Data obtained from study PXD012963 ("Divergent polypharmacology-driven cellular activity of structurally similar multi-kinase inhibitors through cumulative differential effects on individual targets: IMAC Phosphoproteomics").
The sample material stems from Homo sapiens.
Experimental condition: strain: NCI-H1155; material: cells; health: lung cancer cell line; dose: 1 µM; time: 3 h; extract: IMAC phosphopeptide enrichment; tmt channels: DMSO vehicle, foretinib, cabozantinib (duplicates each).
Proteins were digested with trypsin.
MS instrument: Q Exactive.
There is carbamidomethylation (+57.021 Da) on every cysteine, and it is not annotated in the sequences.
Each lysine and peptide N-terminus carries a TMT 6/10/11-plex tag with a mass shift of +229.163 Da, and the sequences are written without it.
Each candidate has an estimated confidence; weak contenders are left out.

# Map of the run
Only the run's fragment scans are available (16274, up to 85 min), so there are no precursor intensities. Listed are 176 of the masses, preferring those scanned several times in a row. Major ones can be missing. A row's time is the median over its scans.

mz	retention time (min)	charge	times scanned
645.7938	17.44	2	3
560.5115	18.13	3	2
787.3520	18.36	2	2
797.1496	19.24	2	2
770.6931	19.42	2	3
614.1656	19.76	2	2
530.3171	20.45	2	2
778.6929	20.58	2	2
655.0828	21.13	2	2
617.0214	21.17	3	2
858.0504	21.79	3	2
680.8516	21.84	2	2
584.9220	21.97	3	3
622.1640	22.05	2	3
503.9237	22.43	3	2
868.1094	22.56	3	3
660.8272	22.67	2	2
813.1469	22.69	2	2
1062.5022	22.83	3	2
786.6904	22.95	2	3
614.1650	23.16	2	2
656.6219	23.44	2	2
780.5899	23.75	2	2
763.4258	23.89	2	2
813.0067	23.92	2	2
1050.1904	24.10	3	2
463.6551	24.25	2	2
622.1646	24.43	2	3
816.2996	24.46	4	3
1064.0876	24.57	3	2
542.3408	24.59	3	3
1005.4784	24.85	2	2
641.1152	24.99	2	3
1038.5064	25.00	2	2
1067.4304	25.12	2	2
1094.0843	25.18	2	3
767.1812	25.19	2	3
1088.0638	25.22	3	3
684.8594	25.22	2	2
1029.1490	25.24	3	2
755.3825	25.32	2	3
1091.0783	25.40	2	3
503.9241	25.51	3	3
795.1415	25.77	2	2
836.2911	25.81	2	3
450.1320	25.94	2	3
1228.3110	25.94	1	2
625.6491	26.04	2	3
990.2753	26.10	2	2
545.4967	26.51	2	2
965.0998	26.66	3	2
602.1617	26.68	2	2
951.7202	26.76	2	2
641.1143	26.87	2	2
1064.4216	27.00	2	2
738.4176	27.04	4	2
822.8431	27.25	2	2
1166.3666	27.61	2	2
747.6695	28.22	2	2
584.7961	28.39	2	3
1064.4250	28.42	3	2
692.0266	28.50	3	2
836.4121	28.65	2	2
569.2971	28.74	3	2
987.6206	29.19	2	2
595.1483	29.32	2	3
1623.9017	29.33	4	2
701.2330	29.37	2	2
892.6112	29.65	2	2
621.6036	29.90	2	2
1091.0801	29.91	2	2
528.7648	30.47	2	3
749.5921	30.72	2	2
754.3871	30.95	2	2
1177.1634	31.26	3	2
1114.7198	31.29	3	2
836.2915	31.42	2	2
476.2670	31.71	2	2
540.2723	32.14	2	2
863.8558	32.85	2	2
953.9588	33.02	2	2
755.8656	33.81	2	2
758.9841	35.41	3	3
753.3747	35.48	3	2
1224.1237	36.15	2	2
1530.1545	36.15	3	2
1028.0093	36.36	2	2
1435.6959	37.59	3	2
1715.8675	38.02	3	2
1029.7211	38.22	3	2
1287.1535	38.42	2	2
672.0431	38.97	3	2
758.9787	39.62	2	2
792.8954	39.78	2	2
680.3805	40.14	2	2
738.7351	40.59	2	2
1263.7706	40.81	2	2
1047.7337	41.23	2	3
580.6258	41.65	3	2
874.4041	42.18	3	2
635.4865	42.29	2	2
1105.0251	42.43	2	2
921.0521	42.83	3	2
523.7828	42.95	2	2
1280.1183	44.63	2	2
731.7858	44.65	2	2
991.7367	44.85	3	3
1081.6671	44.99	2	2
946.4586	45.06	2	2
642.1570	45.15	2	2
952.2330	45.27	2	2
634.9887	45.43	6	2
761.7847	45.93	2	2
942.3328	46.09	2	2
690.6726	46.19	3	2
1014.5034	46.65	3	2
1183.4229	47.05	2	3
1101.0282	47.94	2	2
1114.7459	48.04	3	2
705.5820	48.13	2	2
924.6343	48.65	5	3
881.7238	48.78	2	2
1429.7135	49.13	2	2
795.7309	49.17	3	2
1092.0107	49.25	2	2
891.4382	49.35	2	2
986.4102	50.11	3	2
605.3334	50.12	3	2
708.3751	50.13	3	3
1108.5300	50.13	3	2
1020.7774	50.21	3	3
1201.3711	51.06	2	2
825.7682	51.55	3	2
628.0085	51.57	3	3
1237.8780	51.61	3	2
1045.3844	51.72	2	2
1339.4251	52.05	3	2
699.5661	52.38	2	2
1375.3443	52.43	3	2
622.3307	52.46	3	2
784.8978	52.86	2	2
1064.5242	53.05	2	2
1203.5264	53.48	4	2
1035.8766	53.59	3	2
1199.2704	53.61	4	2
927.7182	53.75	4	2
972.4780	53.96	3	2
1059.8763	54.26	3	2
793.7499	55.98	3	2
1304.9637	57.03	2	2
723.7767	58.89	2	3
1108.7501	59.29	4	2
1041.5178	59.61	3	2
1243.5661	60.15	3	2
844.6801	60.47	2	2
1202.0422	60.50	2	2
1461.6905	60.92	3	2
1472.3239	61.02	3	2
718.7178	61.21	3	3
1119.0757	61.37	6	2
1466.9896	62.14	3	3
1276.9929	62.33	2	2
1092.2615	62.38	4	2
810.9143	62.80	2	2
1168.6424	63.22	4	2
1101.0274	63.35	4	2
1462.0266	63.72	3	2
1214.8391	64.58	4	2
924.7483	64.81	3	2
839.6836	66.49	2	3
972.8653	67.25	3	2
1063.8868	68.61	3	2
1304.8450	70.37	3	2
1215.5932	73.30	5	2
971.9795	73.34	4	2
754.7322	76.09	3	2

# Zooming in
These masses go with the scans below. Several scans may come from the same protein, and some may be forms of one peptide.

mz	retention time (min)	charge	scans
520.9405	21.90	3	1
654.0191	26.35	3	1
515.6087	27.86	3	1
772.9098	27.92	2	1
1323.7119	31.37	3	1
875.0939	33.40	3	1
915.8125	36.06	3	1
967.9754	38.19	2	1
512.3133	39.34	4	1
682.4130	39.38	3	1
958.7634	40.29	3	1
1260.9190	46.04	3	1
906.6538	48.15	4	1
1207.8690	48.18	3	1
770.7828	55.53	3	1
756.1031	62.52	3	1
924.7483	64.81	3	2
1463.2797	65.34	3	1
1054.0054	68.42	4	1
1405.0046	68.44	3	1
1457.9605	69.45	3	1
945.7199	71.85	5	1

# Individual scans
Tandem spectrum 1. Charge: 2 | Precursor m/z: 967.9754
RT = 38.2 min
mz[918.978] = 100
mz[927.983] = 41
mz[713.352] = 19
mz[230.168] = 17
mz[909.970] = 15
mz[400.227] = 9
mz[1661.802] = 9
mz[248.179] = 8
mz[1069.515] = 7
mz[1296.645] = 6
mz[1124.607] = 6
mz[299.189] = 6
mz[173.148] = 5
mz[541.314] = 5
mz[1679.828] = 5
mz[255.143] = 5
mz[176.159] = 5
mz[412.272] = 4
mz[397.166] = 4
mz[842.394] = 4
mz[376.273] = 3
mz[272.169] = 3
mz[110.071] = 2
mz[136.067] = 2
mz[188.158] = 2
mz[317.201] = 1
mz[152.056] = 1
Peak identities: 272.169 is y2 +PR | 400.227 is y4 +GA | 713.352 is y7 +PSE | 842.394 is y8 +E | 1069.515 is y11 +GAV | 1296.645 is y13 +LN | 397.166 is b1 +S(ph) | 255.143 is y2-NH3 | 412.272 is b2-H3PO4 | 541.314 is b3-H3PO4 | 1124.607 is b9-H3PO4 | 918.978 is precursor-H3PO4(2+) | 230.168 is tag ion
ID: S(ph)LELNGAVEPSEGAPR
P(correct): 0.99
Source protein: Striatin-4 (STRN4, Q9NRL3)

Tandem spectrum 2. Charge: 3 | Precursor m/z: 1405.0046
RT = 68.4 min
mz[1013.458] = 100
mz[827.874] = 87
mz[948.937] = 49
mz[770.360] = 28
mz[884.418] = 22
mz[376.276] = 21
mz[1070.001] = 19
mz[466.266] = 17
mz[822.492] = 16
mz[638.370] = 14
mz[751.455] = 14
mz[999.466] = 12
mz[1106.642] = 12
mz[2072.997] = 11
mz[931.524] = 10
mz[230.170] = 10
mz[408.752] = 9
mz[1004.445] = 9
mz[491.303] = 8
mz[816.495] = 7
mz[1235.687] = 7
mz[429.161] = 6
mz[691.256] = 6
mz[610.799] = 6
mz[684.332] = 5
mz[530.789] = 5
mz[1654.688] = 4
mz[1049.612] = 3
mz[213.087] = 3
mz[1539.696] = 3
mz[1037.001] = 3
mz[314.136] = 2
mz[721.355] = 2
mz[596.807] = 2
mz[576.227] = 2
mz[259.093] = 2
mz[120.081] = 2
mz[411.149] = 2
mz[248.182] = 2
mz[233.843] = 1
Peak identities: 376.276 is y1 +K | 491.303 is y2 +D | 638.370 is y3 +F | 751.455 is y4 +L | 822.492 is y5 +A | 1049.612 is y7 +NL | 1106.642 is y8 +G | 1235.687 is y9 +E | 2072.997 is y16 | 1037.001 is y16(2+) | 816.495 is b3 +NKD | 408.752 is b3(2+) | 931.524 is b4 +D | 466.266 is b4(2+) | 530.789 is b5(2+) +E | 610.799 is b6(2+) +C | 684.332 is b7(2+) +F | 770.360 is b9(2+) +GD | 827.874 is b10(2+) +D | 884.418 is b11(2+) +I | 948.937 is b12(2+) +E | 1013.458 is b13(2+) +E | 1070.001 is b14(2+) +I | 1004.445 is b13-H2O(2+) | 213.087 is int PD | 259.093 is int EE | 314.136 is int PDT | 429.161 is int PDTD | 576.227 is int PDTDF | 691.256 is int PDTDFD | 120.081 is F immonium | 230.170 is tag ion
ID: NKDDECFGDDIEEIPDTDFDFEGNLALFDK at M+2
P(correct): 0.99
Source protein: Enhancer of mRNA-decapping protein 3 (EDC3, Q96F86)

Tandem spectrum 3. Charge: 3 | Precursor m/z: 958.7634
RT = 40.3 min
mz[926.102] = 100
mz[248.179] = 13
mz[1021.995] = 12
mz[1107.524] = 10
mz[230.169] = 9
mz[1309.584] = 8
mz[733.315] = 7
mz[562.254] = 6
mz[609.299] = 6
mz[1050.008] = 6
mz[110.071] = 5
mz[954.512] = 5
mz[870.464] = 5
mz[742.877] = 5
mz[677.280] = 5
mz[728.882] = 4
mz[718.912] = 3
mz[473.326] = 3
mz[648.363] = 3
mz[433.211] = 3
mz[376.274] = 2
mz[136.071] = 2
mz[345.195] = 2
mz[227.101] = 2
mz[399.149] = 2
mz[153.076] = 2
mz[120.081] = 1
Peak identities: 433.211 is y5 | 562.254 is y6 +E | 677.280 is y7 +D | 345.195 is b1 +D | 733.315 is b5 | 609.299 is b10(2+) | 742.877 is b13(2+) +PGL | 1021.995 is y21-H3PO4(2+) | 1050.008 is b19-H3PO4(2+) | 1107.524 is b20-H3PO4(2+) | 230.169 is tag ion
ID: DSEGDSLGARPGLPYGLS(ph)DDESGGGR at M+1
P(correct): 0.90
Source protein: Zinc finger protein 513 (ZNF513, Q8N8E2)

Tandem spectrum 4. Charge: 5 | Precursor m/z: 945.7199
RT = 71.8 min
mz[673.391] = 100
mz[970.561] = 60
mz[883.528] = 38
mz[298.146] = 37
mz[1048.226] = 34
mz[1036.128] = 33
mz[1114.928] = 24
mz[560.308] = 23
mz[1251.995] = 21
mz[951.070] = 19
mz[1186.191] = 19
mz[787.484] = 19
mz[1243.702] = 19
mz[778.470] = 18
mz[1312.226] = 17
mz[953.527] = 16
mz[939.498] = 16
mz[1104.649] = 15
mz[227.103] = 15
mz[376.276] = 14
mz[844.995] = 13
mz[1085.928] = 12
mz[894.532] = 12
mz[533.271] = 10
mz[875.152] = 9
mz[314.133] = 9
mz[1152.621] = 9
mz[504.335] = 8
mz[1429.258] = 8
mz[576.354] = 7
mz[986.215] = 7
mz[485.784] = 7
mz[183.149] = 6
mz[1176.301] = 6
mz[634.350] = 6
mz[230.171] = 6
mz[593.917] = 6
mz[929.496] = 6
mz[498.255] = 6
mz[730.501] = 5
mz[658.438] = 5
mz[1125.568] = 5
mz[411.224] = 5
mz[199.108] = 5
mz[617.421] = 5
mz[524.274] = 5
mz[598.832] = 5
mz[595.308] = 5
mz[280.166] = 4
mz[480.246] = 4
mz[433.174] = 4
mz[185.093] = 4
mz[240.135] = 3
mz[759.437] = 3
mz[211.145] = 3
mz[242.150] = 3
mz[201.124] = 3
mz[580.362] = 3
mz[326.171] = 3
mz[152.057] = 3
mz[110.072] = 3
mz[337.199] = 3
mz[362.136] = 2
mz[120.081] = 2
Peak identities: 376.276 is y1 +K | 504.335 is y2 +Q | 617.421 is y3 +I | 730.501 is y4 +L | 593.917 is y6(2+) +KV | 658.438 is y7(2+) +E | 787.484 is y9(2+) +EE | 844.995 is y10(2+) +D | 894.532 is y11(2+) +V | 951.070 is y12(2+) +L | 1036.128 is y14(2+) +GI | 1104.649 is y15(2+) +H | 1186.191 is y16(2+) +Y | 1243.702 is y17(2+) +D | 1312.226 is y18(2+) +H | 875.152 is y18(3+) | 929.496 is y19(3+) +Y | 1429.258 is y20(2+) +A | 986.215 is y21(3+) +V | 1048.226 is y23(3+) +GE | 1085.928 is y24(3+) +L | 1114.928 is y25(3+) +S | 1152.621 is y26(3+) +L | 1176.301 is y27(3+) +A | 560.308 is b3 +CGL | 673.391 is b4 +L | 883.528 is b6 +PI | 970.561 is b7 +S | 778.470 is y9-H2O(2+) | 183.149 is int LP-CO | 185.093 is int SP | 199.108 is int PE-CO | 201.124 is int IS | 211.145 is int LP | 227.103 is int PE | 242.150 is int IQ | 314.133 is int SPE | 411.224 is int PEAL | 498.255 is int PEALS | 524.274 is int PISPE | 595.308 is int PISPEA | 110.072 is H immonium | 230.171 is tag ion
ID: CGLLPISPEALSLGEVAYHDYHGILVDEEEKVLIQK at M+2
P(correct): 0.99
Source protein: Alpha-adducin (ADD1, P35611)

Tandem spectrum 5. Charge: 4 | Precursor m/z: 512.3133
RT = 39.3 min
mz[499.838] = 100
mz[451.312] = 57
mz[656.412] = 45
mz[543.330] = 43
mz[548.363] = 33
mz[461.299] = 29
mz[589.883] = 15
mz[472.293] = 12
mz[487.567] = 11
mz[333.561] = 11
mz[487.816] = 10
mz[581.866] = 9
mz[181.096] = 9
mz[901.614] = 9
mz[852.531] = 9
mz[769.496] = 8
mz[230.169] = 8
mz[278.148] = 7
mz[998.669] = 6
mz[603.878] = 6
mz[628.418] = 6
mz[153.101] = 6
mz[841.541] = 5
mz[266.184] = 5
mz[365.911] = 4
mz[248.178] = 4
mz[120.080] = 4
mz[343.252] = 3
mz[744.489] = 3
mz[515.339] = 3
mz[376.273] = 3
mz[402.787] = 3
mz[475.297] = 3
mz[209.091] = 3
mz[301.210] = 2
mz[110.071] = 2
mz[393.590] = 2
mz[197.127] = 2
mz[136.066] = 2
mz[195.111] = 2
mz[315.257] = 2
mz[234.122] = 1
Peak identities: 376.273 is y1 +K | 402.787 is y3(2+) +AK | 901.614 is y4 +P | 451.312 is y4(2+) | 301.210 is y4(3+) | 998.669 is y5 +P | 499.838 is y5(2+) | 333.561 is y5(3+) | 548.363 is y6(2+) +P | 365.911 is y6(3+) | 343.252 is b1 +L | 472.293 is b2 +E | 543.330 is b3 +A | 656.412 is b4 +I | 769.496 is b5 +I | 589.883 is y7-H3PO4(2+) | 852.531 is b6-H3PO4 | 315.257 is a1 | 515.339 is a3 | 628.418 is a4 | 487.567 is precursor-H3PO4(4+) | 195.111 is int PP | 230.169 is tag ion | 487.816 is precursor-H3PO4(4+) iso1
ID: LEAIIT(ph)PPPAKK at M+1
P(correct): 0.99
Source protein: Core histone macro-H2A.1 (MACROH2A1, O75367)

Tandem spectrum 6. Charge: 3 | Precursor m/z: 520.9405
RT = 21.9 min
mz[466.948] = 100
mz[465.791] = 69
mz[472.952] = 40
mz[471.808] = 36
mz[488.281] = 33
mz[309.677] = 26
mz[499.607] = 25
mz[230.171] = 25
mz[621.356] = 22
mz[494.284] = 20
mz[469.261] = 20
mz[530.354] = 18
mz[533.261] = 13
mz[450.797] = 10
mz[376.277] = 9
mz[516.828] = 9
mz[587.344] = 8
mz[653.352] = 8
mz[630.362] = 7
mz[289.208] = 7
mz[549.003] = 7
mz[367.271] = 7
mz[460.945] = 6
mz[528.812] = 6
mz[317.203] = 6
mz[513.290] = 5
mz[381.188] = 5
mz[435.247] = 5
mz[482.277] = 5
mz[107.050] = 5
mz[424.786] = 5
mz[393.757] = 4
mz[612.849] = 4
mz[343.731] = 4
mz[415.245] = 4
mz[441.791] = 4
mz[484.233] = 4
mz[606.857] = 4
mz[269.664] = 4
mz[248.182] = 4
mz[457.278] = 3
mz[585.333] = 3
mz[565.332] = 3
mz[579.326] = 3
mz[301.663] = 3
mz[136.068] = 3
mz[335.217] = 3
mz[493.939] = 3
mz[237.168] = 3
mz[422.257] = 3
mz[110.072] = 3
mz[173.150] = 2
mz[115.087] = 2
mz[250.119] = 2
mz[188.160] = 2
Peak identities: 376.277 is y1 +K | 237.168 is y2(2+) +P | 530.354 is y3 +G | 343.731 is y4(2+) +R | 465.791 is y6(2+) +PF | 317.203 is b1 +S | 335.217 is y4-NH3(2+) | 457.278 is y6-NH3(2+) | 533.261 is b3-H3PO4 | 289.208 is a1 | 488.281 is precursor-H3PO4(3+) | 499.607 is precursor-CH4SO(3+) | 230.171 is tag ion
ID: SM(ox)S(ph)PFRGPK
P(correct): 0.98
Source protein: Membrane-associated tyrosine- and threonine-specific cdc2-inhibitory kinase (PKMYT1, Q99640)

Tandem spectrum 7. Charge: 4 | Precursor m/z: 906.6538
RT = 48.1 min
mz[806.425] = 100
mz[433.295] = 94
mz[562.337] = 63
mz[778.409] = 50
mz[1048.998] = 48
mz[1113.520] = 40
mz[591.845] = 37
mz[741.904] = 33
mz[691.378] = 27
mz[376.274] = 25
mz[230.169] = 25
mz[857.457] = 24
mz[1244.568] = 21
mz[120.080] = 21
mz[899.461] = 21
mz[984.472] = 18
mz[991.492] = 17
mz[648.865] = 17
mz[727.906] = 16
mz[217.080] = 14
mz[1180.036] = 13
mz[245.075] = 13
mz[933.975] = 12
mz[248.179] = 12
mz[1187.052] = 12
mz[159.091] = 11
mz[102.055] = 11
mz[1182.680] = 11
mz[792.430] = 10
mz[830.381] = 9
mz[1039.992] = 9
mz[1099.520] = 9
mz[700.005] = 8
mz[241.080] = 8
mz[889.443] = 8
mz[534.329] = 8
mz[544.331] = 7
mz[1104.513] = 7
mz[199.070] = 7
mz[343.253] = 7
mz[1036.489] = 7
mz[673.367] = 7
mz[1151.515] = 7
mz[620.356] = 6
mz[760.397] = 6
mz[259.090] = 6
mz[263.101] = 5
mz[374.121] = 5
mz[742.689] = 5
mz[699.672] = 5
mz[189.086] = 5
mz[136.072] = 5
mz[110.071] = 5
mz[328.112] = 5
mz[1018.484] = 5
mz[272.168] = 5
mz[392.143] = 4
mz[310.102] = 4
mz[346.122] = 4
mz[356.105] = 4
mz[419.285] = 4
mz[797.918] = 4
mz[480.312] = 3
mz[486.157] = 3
Peak identities: 376.274 is y1 +K | 433.295 is y2 +G | 562.337 is y3 +E | 691.378 is y4 +E | 778.409 is y5 +S | 1036.489 is y7 +EE | 1151.515 is y8 +D | 343.253 is b1 +L | 480.312 is b2 +H | 419.285 is b3(2+) +K | 534.329 is b5(2+) +TE | 1182.680 is b6 +D | 591.845 is b6(2+) | 620.356 is b7(2+) +G | 648.865 is b8(2+) +G | 741.904 is b9(2+) +W | 806.425 is b10(2+) +E | 899.461 is b11(2+) +W | 544.331 is y3-H2O | 673.367 is y4-H2O | 760.397 is y5-H2O | 889.443 is y6-H2O | 1018.484 is y7-H2O | 797.918 is b10-NH3(2+) | 933.975 is b12-H3PO4(2+) | 991.492 is b13-H3PO4(2+) | 1048.998 is b14-H3PO4(2+) | 1113.520 is b15-H3PO4(2+) | 1187.052 is b16-H3PO4(2+) | 1244.568 is b17-H3PO4(2+) | 189.086 is int ES-CO | 199.070 is int ES-H2O | 217.080 is int ES | 241.080 is int EE-H2O | 245.075 is int ED | 259.090 is int EE | 263.101 is int FD | 328.112 is int TED-H2O | 346.122 is int TED | 392.143 is int DEF | 102.055 is E immonium | 110.071 is H immonium | 120.080 is F immonium | 159.091 is W immonium | 230.169 is tag ion
ID: LHKTEDGGWEWS(ph)DDEFDEESEEGK at M+2
P(correct): 0.99
Source protein: Serine/threonine-protein kinase OSR1 (OXSR1, O95747)

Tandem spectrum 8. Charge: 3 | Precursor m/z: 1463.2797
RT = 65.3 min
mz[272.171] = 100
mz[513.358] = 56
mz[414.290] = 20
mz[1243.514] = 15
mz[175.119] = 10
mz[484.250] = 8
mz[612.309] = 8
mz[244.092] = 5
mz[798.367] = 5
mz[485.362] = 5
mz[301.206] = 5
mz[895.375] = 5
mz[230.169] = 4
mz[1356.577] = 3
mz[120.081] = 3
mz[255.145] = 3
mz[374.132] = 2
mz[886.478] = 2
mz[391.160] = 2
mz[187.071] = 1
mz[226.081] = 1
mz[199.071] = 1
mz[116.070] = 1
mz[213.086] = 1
Peak identities: 175.119 is y1 +R | 272.171 is y2 +P | 484.250 is y4 +PD | 612.309 is y6 +GA | 798.367 is y8 +GE | 1243.514 is y13 | 301.206 is b1 +A | 414.290 is b2 +L | 513.358 is b3 +V | 255.145 is y2-NH3 | 485.362 is a3 | 187.071 is int DA | 213.086 is int PD | 226.081 is int NE-H2O | 244.092 is int NE | 391.160 is int NEF | 120.081 is F immonium | 230.169 is tag ion
ID: ALVPEM(ox)EDEDEEDDSEDAINEFDFLGSGEDGEGAPDPR at M+2
P(correct): 0.55
Lower-ranked matches: ALVPEM(ox)EDEDEEDDSEDAIN(deam)EFDFLGSGEDGEGAPDPR at M+1 (0.30)
Deamidation and a 13C precursor both add about 1 Da.
Source protein: Striatin-4 (STRN4, Q9NRL3)

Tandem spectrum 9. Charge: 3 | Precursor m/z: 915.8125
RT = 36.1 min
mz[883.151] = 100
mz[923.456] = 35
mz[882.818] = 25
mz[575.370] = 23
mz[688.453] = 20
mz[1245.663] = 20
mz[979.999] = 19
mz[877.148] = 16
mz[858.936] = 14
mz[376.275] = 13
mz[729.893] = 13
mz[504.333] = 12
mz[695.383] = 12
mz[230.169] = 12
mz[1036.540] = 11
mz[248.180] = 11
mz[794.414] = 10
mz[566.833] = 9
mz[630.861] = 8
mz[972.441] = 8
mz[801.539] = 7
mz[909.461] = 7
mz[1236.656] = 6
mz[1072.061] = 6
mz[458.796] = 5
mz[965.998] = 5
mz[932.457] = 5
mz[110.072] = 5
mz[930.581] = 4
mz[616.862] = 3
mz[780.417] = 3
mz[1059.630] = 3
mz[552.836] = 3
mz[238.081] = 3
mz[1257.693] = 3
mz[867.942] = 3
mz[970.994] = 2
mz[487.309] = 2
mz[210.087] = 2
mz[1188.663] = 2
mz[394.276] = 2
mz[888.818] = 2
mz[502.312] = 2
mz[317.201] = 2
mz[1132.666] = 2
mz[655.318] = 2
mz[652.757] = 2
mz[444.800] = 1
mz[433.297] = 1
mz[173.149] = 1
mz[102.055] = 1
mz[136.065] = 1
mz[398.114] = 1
Peak identities: 376.275 is y1 +K | 504.333 is y2 +Q | 575.370 is y3 +A | 688.453 is y4 +L | 801.539 is y5 +I | 930.581 is y6 +E | 1059.630 is y7 +E | 1188.663 is y8 +E | 317.201 is b1 +S | 394.276 is b3(2+) +LK | 458.796 is b4(2+) +E | 502.312 is b5(2+) +S | 1132.666 is b6 +E | 566.833 is b6(2+) | 630.861 is b7(2+) +Q | 695.383 is b8(2+) +E | 972.441 is b12(2+) | 487.309 is y2-NH3 | 1257.693 is y9-H3PO4 | 729.893 is b9-H3PO4(2+) | 794.414 is b10-H3PO4(2+) | 858.936 is b11-H3PO4(2+) | 923.456 is b12-H3PO4(2+) | 979.999 is b13-H3PO4(2+) | 1036.540 is b14-H3PO4(2+) | 1072.061 is b15-H3PO4(2+) | 882.818 is precursor-H3PO4(3+) | 102.055 is E immonium | 230.169 is tag ion | 883.151 is precursor-H3PO4(3+) iso1
ID: SLKESEQES(ph)EEEILAQK at M+1
P(correct): 0.99
Source protein: HIRA-interacting protein 3 (HIRIP3, Q9BW71)

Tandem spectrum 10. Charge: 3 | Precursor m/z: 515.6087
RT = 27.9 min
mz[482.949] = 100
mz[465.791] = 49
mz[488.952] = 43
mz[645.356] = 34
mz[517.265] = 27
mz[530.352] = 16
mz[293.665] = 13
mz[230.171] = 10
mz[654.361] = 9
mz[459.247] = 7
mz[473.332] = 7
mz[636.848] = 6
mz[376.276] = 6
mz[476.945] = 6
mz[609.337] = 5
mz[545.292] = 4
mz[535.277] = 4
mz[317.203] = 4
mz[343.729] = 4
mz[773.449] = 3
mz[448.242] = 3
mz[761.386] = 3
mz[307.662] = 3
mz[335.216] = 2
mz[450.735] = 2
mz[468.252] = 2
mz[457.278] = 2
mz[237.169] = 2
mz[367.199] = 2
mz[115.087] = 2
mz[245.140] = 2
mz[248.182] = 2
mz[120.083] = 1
Compared with scan 6, the neutral mass is about 16.00 Da lighter. The peaks in common include scan 6's b1, y1, y2(2+), y3, y4(2+) and y6(2+).
Peak identities: 376.276 is y1 +K | 473.332 is y2 +P | 237.169 is y2(2+) | 530.352 is y3 +G | 343.729 is y4(2+) +R | 465.791 is y6(2+) +PF | 317.203 is b1 +S | 448.242 is b2 +M | 335.216 is y4-NH3(2+) | 457.278 is y6-NH3(2+) | 517.265 is b3-H3PO4 | 761.386 is b5-H3PO4 | 459.247 is b6-H3PO4(2+) | 482.949 is precursor-H3PO4(3+) | 120.083 is F immonium | 230.171 is tag ion
ID: SMS(ph)PFRGPK
P(correct): 0.99
Source protein: Membrane-associated tyrosine- and threonine-specific cdc2-inhibitory kinase (PKMYT1, Q99640)

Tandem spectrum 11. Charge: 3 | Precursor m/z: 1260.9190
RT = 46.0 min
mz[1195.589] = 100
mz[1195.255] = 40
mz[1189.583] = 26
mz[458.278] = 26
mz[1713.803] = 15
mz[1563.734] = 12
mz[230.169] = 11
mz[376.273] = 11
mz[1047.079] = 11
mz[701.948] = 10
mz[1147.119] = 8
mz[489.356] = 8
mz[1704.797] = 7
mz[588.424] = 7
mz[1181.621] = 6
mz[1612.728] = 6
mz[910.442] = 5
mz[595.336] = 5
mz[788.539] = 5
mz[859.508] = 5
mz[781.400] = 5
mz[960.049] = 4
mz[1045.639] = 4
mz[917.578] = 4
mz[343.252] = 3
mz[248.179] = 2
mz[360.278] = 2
Peak identities: 376.273 is y1 +K | 489.356 is y2 +L | 588.424 is y3 +V | 788.539 is y5 +SI | 917.578 is y6 +E | 1045.639 is y7 +Q | 701.948 is y8(2+) +K | 859.508 is y10(2+) +WE | 960.049 is y12(2+) +SN | 1047.079 is y14(2+) +SS | 1147.119 is y16(2+) +AE | 343.252 is b1 +L | 458.278 is b2 +D | 595.336 is b3 +H | 781.400 is b5 +GE | 910.442 is b6 +E | 1181.621 is y17-H3PO4(2+) | 230.169 is tag ion
ID: LDHGEES(ph)NES(ph)AESSSNWEKQESIVLK at M+1
P(correct): 0.50
Lower-ranked matches: LDHGEES(ph)N(deam)ES(ph)AESSSNWEKQESIVLK (0.35)
Deamidation and a 13C precursor both add about 1 Da.
Source protein: SWI/SNF-related matrix-associated actin-dependent regulator of chromatin subfamily A containing DEAD/H box 1 (SMARCAD1, Q9H4L7)

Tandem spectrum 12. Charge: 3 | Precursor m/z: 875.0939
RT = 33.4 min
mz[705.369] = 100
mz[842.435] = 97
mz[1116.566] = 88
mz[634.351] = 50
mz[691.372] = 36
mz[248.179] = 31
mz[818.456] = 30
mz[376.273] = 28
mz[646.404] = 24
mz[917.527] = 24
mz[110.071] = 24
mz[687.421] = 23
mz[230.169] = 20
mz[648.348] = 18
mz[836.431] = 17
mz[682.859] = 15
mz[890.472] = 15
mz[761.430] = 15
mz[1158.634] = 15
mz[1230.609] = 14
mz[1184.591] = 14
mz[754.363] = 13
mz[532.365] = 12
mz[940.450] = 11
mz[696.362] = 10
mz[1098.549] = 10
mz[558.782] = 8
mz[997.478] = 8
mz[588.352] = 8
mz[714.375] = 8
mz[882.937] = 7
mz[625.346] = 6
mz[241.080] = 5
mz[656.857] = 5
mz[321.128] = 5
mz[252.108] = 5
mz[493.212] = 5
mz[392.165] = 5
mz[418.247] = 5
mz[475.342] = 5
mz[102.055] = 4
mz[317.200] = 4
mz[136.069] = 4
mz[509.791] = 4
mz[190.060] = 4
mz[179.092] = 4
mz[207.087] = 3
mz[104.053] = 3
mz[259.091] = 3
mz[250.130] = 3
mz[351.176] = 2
Peak identities: 376.273 is y1 +K | 475.342 is y2 +V | 532.365 is y3 +G | 646.404 is y4 +N | 761.430 is y5 +D | 890.472 is y6 +E | 1116.566 is y8 +PE | 558.782 is y8(2+) | 1230.609 is y9 +N | 317.200 is b1 +S | 418.247 is b2 +T | 588.352 is b4 +IG | 687.421 is b5 +V | 818.456 is b6 +M | 917.527 is b7 +V | 754.363 is b12(2+) | 1098.549 is y8-H2O | 1158.634 is b10-H3PO4 | 648.348 is b11-H3PO4(2+) | 705.369 is b12-H3PO4(2+) | 882.937 is b15-H3PO4(2+) | 940.450 is b16-H3PO4(2+) | 997.478 is b17-H3PO4(2+) | 842.435 is precursor-H3PO4(3+) | 241.080 is int EE-H2O | 252.108 is int HN | 259.091 is int EE | 102.055 is E immonium | 104.053 is M immonium | 110.071 is H immonium | 230.169 is tag ion
ID: STIGVMVTAS(ph)HNPEEDNGVK
P(correct): 0.90
Lower-ranked matches: STIGVMVT(ph)ASHNPEEDNGVK (0.10)
Positional isomers that this scan does not fully resolve.
Source protein: Phosphoacetylglucosamine mutase (PGM3, O95394)

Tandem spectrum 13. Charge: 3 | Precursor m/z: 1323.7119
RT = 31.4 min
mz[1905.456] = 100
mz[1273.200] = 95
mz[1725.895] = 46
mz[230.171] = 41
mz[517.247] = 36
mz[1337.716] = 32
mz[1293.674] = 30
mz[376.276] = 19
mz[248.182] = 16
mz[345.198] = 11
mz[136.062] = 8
Peak identities: 376.276 is y1 +K | 1293.674 is y9 | 345.198 is b1 +D | 517.247 is b3 +GD | 1273.200 is b15(2+) | 1337.716 is b16(2+) +E | 230.171 is tag ion
ID: DGDKPEETQGKAEKDEPGAWEETFK at M+2
P(correct): 0.60
Source protein: Neutral alpha-glucosidase AB (GANAB, Q14697), if the peptide is right

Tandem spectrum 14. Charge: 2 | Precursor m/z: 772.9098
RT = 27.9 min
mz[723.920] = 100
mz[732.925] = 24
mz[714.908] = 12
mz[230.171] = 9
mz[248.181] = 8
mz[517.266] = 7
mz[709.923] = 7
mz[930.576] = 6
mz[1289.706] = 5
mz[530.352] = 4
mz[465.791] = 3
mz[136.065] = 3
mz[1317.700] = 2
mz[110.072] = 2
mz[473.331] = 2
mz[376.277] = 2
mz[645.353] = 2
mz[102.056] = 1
Same neutral mass as scan 10, in a different charge state and at about the same time. Recurring here: scan 10's y1, y2, y3 and y6(2+).
Peak identities: 376.277 is y1 +K | 473.331 is y2 +P | 530.352 is y3 +G | 930.576 is y6 +PFR | 465.791 is y6(2+) | 517.266 is b3-H3PO4 | 723.920 is precursor-H3PO4(2+) | 230.171 is tag ion
ID: SMS(ph)PFRGPK
P(correct): 0.70
Lower-ranked matches: S(ph)MSPFRGPK (0.25)
Positional isomers that this scan does not fully resolve.
Source protein: Membrane-associated tyrosine- and threonine-specific cdc2-inhibitory kinase (PKMYT1, Q99640)

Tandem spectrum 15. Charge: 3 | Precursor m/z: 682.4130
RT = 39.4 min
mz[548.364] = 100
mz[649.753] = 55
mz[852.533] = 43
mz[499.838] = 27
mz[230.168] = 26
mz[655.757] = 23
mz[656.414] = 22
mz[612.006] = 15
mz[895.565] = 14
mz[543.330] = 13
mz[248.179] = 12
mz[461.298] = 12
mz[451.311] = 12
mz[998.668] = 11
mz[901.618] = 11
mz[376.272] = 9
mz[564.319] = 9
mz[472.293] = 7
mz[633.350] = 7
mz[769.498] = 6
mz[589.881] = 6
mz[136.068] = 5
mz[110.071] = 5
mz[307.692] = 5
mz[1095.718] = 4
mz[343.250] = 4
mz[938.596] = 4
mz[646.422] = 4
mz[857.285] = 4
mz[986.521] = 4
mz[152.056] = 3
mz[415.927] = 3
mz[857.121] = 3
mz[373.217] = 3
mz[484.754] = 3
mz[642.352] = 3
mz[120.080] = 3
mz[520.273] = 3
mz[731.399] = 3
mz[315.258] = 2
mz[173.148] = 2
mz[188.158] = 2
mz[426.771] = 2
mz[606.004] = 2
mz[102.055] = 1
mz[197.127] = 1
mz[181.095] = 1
Peak identities: 376.272 is y1 +K | 901.618 is y4 +PAK | 451.311 is y4(2+) | 998.668 is y5 +P | 499.838 is y5(2+) | 1095.718 is y6 +P | 548.364 is y6(2+) | 343.250 is b1 +L | 472.293 is b2 +E | 543.330 is b3 +A | 656.414 is b4 +I | 769.498 is b5 +I | 589.881 is y7-H3PO4(2+) | 646.422 is y8-H3PO4(2+) | 852.533 is b6-H3PO4 | 315.258 is a1 | 649.753 is precursor-H3PO4(3+) | 102.055 is E immonium | 230.168 is tag ion
ID: LEAIIT(ph)PPPAKK
P(correct): 0.99
Source protein: Core histone macro-H2A.1 (MACROH2A1, O75367)

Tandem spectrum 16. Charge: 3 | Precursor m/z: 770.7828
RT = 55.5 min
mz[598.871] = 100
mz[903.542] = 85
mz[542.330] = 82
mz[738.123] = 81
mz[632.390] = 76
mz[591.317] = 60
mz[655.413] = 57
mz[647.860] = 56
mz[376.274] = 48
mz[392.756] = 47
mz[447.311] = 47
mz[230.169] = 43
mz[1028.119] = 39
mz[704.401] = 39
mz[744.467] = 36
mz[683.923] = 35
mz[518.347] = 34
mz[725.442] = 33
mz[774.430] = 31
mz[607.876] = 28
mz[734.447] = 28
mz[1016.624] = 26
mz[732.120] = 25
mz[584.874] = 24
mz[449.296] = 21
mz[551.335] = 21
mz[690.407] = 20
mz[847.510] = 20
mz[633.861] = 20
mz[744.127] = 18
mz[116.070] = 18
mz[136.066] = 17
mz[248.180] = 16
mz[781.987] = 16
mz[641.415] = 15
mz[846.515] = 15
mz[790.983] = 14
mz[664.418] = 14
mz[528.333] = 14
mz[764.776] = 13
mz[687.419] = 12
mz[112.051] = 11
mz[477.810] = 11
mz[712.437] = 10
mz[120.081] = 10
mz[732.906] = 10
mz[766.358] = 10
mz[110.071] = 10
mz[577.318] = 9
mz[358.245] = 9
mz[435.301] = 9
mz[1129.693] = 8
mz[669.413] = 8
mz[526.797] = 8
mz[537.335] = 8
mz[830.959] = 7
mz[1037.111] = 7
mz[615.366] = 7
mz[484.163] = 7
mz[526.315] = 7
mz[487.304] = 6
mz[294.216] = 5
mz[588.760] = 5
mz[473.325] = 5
Peak identities: 376.274 is y1 +K | 447.311 is y2 +A | 518.347 is y3 +A | 632.390 is y4 +N | 846.515 is y6 +TL | 903.542 is y7 +G | 1016.624 is y8 +I | 294.216 is b1(2+) +K | 358.245 is b2(2+) +Q | 526.797 is b5(2+) +S(ph)LG | 591.317 is b6(2+) +E | 647.860 is b7(2+) +L | 704.401 is b8(2+) +I | 732.906 is b9(2+) +G | 615.366 is y4-NH3 | 392.756 is b3-H3PO4(2+) | 449.296 is b4-H3PO4(2+) | 477.810 is b5-H3PO4(2+) | 542.330 is b6-H3PO4(2+) | 598.871 is b7-H3PO4(2+) | 655.413 is b8-H3PO4(2+) | 683.923 is b9-H3PO4(2+) | 734.447 is b10-H3PO4(2+) | 774.430 is b10-H2O(2+) | 790.983 is b11-H3PO4(2+) | 738.123 is precursor-H3PO4(3+) | 764.776 is precursor-H2O(3+) | 230.169 is tag ion
ID: KQS(ph)LGELIGTLNAAK
P(correct): 0.99
Source protein: Triosephosphate isomerase (TPI1, P60174)

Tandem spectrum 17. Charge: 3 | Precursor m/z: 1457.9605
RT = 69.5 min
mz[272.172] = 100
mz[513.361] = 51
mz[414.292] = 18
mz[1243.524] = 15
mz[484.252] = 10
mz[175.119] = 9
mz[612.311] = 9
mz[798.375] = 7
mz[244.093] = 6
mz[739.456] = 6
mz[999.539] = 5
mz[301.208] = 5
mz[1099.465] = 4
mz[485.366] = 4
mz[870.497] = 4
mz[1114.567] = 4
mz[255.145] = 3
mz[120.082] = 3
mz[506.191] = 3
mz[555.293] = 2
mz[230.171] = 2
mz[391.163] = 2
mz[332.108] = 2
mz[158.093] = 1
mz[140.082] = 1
Peak identities: 175.119 is y1 +R | 272.172 is y2 +P | 484.252 is y4 +PD | 555.293 is y5 +A | 612.311 is y6 +G | 798.375 is y8 +GE | 1099.465 is y11 +GED | 1243.524 is y13 +GS | 301.208 is b1 +A | 414.292 is b2 +L | 513.361 is b3 +V | 739.456 is b5 +PE | 870.497 is b6 +M | 999.539 is b7 +E | 1114.567 is b8 +D | 158.093 is y1-NH3 | 255.145 is y2-NH3 | 485.366 is a3 | 244.093 is int NE | 332.108 is int DSE | 391.163 is int NEF | 506.191 is int NEFD | 120.082 is F immonium | 230.171 is tag ion
ID: ALVPEMEDEDEEDDSEDAINEFDFLGSGEDGEGAPDPR at M+2
P(correct): 0.80
Lower-ranked matches: ALVPEMEDEDEEDDSEDAIN(deam)EFDFLGSGEDGEGAPDPR at M+1 (0.10)
Deamidation and a 13C precursor both add about 1 Da.
Source protein: Striatin-4 (STRN4, Q9NRL3)

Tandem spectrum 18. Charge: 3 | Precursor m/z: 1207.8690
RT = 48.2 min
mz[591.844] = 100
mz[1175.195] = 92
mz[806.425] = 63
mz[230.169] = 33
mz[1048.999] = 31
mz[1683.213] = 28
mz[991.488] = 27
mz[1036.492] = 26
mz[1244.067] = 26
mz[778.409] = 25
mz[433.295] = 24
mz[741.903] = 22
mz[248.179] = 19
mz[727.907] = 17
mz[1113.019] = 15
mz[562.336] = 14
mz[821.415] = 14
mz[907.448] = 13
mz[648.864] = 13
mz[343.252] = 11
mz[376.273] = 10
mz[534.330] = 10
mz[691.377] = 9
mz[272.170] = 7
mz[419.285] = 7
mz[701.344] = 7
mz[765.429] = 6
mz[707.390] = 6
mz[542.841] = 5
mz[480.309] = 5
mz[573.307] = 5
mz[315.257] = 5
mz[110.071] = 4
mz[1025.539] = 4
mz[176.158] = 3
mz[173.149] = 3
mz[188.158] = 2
Peak identities: 376.273 is y1 +K | 433.295 is y2 +G | 562.336 is y3 +E | 691.377 is y4 +E | 778.409 is y5 +S | 907.448 is y6 +E | 1036.492 is y7 +E | 343.252 is b1 +L | 480.309 is b2 +H | 419.285 is b3(2+) +K | 534.330 is b5(2+) +TE | 591.844 is b6(2+) +D | 648.864 is b8(2+) +GG | 741.903 is b9(2+) +W | 806.425 is b10(2+) +E | 991.488 is b13-H3PO4(2+) | 1048.999 is b14-H3PO4(2+) | 315.257 is a1 | 110.071 is H immonium | 230.169 is tag ion
ID: LHKTEDGGWEWS(ph)DDEFDEESEEGK
P(correct): 0.99
Source protein: Serine/threonine-protein kinase OSR1 (OXSR1, O95747)

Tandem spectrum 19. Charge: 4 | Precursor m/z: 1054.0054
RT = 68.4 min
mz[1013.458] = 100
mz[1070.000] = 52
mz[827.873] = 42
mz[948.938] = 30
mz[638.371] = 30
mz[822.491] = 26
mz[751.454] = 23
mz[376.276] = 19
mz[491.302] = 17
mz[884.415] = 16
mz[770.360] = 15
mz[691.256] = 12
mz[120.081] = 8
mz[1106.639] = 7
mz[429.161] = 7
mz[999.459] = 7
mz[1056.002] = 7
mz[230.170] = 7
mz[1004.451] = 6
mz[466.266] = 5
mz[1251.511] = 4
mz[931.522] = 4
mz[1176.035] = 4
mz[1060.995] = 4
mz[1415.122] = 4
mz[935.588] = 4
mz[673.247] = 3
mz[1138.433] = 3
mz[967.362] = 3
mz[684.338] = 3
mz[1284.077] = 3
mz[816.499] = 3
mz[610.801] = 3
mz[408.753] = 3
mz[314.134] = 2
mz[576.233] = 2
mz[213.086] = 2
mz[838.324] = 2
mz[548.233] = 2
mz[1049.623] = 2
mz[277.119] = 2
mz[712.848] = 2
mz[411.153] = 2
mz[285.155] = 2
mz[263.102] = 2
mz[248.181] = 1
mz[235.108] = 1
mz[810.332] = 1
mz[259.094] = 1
Peak identities: 376.276 is y1 +K | 491.302 is y2 +D | 638.371 is y3 +F | 751.454 is y4 +L | 822.491 is y5 +A | 1049.623 is y7 +NL | 1106.639 is y8 +G | 816.499 is b3 +NKD | 408.753 is b3(2+) | 931.522 is b4 +D | 466.266 is b4(2+) | 610.801 is b6(2+) +EC | 684.338 is b7(2+) +F | 712.848 is b8(2+) +G | 770.360 is b9(2+) +D | 827.873 is b10(2+) +D | 884.415 is b11(2+) +I | 948.938 is b12(2+) +E | 1013.458 is b13(2+) +E | 1070.000 is b14(2+) +I | 1176.035 is b16(2+) +PD | 1284.077 is b18(2+) +TD | 1415.122 is b20(2+) +FD | 1004.451 is b13-H2O(2+) | 1060.995 is b14-H2O(2+) | 213.086 is int PD | 235.108 is int DF-CO | 259.094 is int EE | 263.102 is int DF | 277.119 is int FE | 285.155 is int GNL | 314.134 is int PDT | 429.161 is int PDTD | 576.233 is int PDTDF | 691.256 is int PDTDFD | 120.081 is F immonium | 230.170 is tag ion
ID: NKDDECFGDDIEEIPDTDFDFEGNLALFDK at M+2
P(correct): 0.99
Source protein: Enhancer of mRNA-decapping protein 3 (EDC3, Q96F86)

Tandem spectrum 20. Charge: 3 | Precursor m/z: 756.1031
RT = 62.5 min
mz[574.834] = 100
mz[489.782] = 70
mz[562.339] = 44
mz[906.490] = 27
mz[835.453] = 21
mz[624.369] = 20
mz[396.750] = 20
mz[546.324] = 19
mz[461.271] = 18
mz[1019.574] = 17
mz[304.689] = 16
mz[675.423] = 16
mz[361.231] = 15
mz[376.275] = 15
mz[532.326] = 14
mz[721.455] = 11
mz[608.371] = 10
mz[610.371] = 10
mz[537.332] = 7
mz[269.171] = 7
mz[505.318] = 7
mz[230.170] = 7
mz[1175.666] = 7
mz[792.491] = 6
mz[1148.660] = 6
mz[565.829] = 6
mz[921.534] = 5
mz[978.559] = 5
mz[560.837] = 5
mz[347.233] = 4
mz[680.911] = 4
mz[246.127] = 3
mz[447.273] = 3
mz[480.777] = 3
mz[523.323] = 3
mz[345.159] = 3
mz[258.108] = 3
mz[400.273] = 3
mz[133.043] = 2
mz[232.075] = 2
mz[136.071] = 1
Peak identities: 376.275 is y1 +K | 505.318 is y2 +E | 562.339 is y3 +G | 675.423 is y4 +I | 835.453 is y5 +C | 906.490 is y6 +A | 1019.574 is y7 +I | 1175.666 is y9 +GV | 400.273 is b2 +VA | 537.332 is b3 +H | 269.171 is b3(2+) | 608.371 is b4 +A | 304.689 is b4(2+) | 721.455 is b5 +L | 361.231 is b5(2+) | 792.491 is b6 +A | 396.750 is b6(2+) | 921.534 is b7 +E | 461.271 is b7(2+) | 978.559 is b8 +G | 489.782 is b8(2+) | 546.324 is b9(2+) +L | 1148.660 is b10 +G | 574.834 is b10(2+) | 624.369 is b11(2+) +V | 680.911 is b12(2+) +I | 480.777 is b8-H2O(2+) | 565.829 is b10-H2O(2+) | 232.075 is int AC | 258.108 is int AEG | 345.159 is int IAC | 133.043 is C(cam) immonium | 230.170 is tag ion
ID: VAHALAEGLGVIACIGEK
P(correct): 0.99
Source protein: Triosephosphate isomerase (TPI1, P60174)

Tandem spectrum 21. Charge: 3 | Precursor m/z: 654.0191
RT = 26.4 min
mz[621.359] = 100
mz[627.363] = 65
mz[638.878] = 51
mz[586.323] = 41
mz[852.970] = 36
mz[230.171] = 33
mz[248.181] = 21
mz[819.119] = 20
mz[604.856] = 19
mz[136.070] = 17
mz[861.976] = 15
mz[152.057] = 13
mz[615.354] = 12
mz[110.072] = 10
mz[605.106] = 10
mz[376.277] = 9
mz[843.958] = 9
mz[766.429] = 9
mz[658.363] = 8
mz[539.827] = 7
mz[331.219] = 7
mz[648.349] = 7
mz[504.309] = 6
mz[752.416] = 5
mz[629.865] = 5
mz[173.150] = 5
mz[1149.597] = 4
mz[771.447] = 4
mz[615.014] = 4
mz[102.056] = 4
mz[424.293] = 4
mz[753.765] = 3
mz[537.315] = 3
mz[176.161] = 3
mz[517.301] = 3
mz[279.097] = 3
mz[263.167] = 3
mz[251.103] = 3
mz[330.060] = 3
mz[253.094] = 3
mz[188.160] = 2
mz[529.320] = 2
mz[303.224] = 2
Peak identities: 376.277 is y1 +K | 424.293 is y4(2+) +GGK | 504.309 is y5(2+) +C | 539.827 is y6(2+) +A | 638.878 is y8(2+) +PT | 331.219 is b1 +T | 517.301 is b2 +W | 766.429 is y10-H3PO4(2+) | 586.323 is b3-H3PO4 | 303.224 is a1 | 621.359 is precursor-H3PO4(3+) | 230.171 is tag ion
ID: TWS(ph)PTACGGKK
P(correct): 0.99
Source protein: SH2 domain-containing adapter protein B (SHB, Q15464)

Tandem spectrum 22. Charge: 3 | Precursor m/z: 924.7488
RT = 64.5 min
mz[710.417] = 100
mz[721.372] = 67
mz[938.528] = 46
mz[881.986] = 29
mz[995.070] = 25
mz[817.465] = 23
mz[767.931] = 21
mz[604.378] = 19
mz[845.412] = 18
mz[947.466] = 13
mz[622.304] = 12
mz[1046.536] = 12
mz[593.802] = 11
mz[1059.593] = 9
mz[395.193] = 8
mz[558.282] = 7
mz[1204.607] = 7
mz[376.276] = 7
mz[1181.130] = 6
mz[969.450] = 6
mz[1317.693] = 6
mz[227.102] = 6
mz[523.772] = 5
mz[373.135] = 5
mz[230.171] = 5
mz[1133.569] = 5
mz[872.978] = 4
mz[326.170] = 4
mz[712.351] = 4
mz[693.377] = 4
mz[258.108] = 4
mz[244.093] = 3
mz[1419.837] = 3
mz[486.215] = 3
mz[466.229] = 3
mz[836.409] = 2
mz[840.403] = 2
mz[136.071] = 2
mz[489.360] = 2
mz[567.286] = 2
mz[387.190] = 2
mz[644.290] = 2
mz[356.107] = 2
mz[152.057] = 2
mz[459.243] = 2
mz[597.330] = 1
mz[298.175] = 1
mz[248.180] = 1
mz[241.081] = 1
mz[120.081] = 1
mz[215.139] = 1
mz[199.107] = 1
Peak identities: 1046.536 is b8 | 1133.569 is b9 +S | 120.081 is F immonium | 230.171 is tag ion
ID: SALEAESESLDSFTADSDSTS(ph)RR at M+2
P(correct): 0.15
Lower-ranked matches: SALEAESESLDSFTADSDS(ph)TSRR at M+2 (0.10); SALEAESESLDSFTADS(ph)DSTSRR at M+2 (0.10)
Positional isomers that this scan does not fully resolve.
Source protein: Synaptotagmin-like protein 4 (SYTL4, Q96C24), if the peptide is right

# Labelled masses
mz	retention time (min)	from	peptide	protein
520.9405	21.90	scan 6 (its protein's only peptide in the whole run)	SM(ox)S(ph)PFRGPK	PKMYT1 (rests on one peptide)
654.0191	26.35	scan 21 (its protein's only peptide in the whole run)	TWS(ph)PTACGGKK	SHB (rests on one peptide)
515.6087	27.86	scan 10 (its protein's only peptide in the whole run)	SMS(ph)PFRGPK	PKMYT1 (rests on one peptide)
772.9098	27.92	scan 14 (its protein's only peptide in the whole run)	SMS(ph)PFRGPK (site uncertain)	PKMYT1 (rests on one peptide)
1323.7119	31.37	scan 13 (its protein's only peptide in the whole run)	DGDKPEETQGKAEKDEPGAWEETFK at M+2 (uncertain)	GANAB, if the peptide is right (rests on one peptide)
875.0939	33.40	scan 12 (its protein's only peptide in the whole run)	STIGVMVTAS(ph)HNPEEDNGVK (site uncertain)	PGM3 (rests on one peptide)
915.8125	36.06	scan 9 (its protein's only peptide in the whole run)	SLKESEQES(ph)EEEILAQK at M+1	HIRIP3 (rests on one peptide)
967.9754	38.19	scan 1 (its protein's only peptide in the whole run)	S(ph)LELNGAVEPSEGAPR	STRN4 (rests on one peptide)
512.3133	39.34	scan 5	LEAIIT(ph)PPPAKK at M+1	MACROH2A1
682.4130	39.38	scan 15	LEAIIT(ph)PPPAKK	MACROH2A1
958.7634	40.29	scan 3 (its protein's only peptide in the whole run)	DSEGDSLGARPGLPYGLS(ph)DDESGGGR at M+1	ZNF513 (rests on one peptide)
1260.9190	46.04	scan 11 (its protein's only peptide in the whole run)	LDHGEES(ph)NES(ph)AESSSNWEKQESIVLK at M+1 (uncertain)	SMARCAD1 (rests on one peptide)
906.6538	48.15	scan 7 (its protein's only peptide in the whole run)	LHKTEDGGWEWS(ph)DDEFDEESEEGK at M+2	OXSR1 (rests on one peptide)
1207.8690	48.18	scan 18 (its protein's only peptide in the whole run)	LHKTEDGGWEWS(ph)DDEFDEESEEGK	OXSR1 (rests on one peptide)
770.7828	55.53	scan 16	KQS(ph)LGELIGTLNAAK	TPI1
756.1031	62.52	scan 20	VAHALAEGLGVIACIGEK	TPI1
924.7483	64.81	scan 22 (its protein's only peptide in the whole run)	SALEAESESLDSFTADSDSTS(ph)RR at M+2 (only a guess)	SYTL4, if the peptide is right (rests on one peptide)
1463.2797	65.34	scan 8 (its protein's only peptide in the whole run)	ALVPEM(ox)EDEDEEDDSEDAINEFDFLGSGEDGEGAPDPR at M+2 (uncertain)	STRN4 (rests on one peptide)
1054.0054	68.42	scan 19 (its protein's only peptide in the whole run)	NKDDECFGDDIEEIPDTDFDFEGNLALFDK at M+2	EDC3 (rests on one peptide)
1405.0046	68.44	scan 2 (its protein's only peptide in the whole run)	NKDDECFGDDIEEIPDTDFDFEGNLALFDK at M+2	EDC3 (rests on one peptide)
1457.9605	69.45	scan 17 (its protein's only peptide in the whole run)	ALVPEMEDEDEEDDSEDAINEFDFLGSGEDGEGAPDPR at M+2 (uncertain)	STRN4 (rests on one peptide)
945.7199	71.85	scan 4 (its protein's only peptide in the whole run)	CGLLPISPEALSLGEVAYHDYHGILVDEEEKVLIQK at M+2	ADD1 (rests on one peptide)

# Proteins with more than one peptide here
- Scans 1, 8 and 17: 2 peptides of Striatin-4 (STRN4, Q9NRL3). These scans cover residues 206-221 and 298-335 of its 753 residues.
- Scans 16 and 20: 2 peptides of Triosephosphate isomerase (TPI1, P60174). These scans cover residues 19-33 and 114-131 of its 249 residues.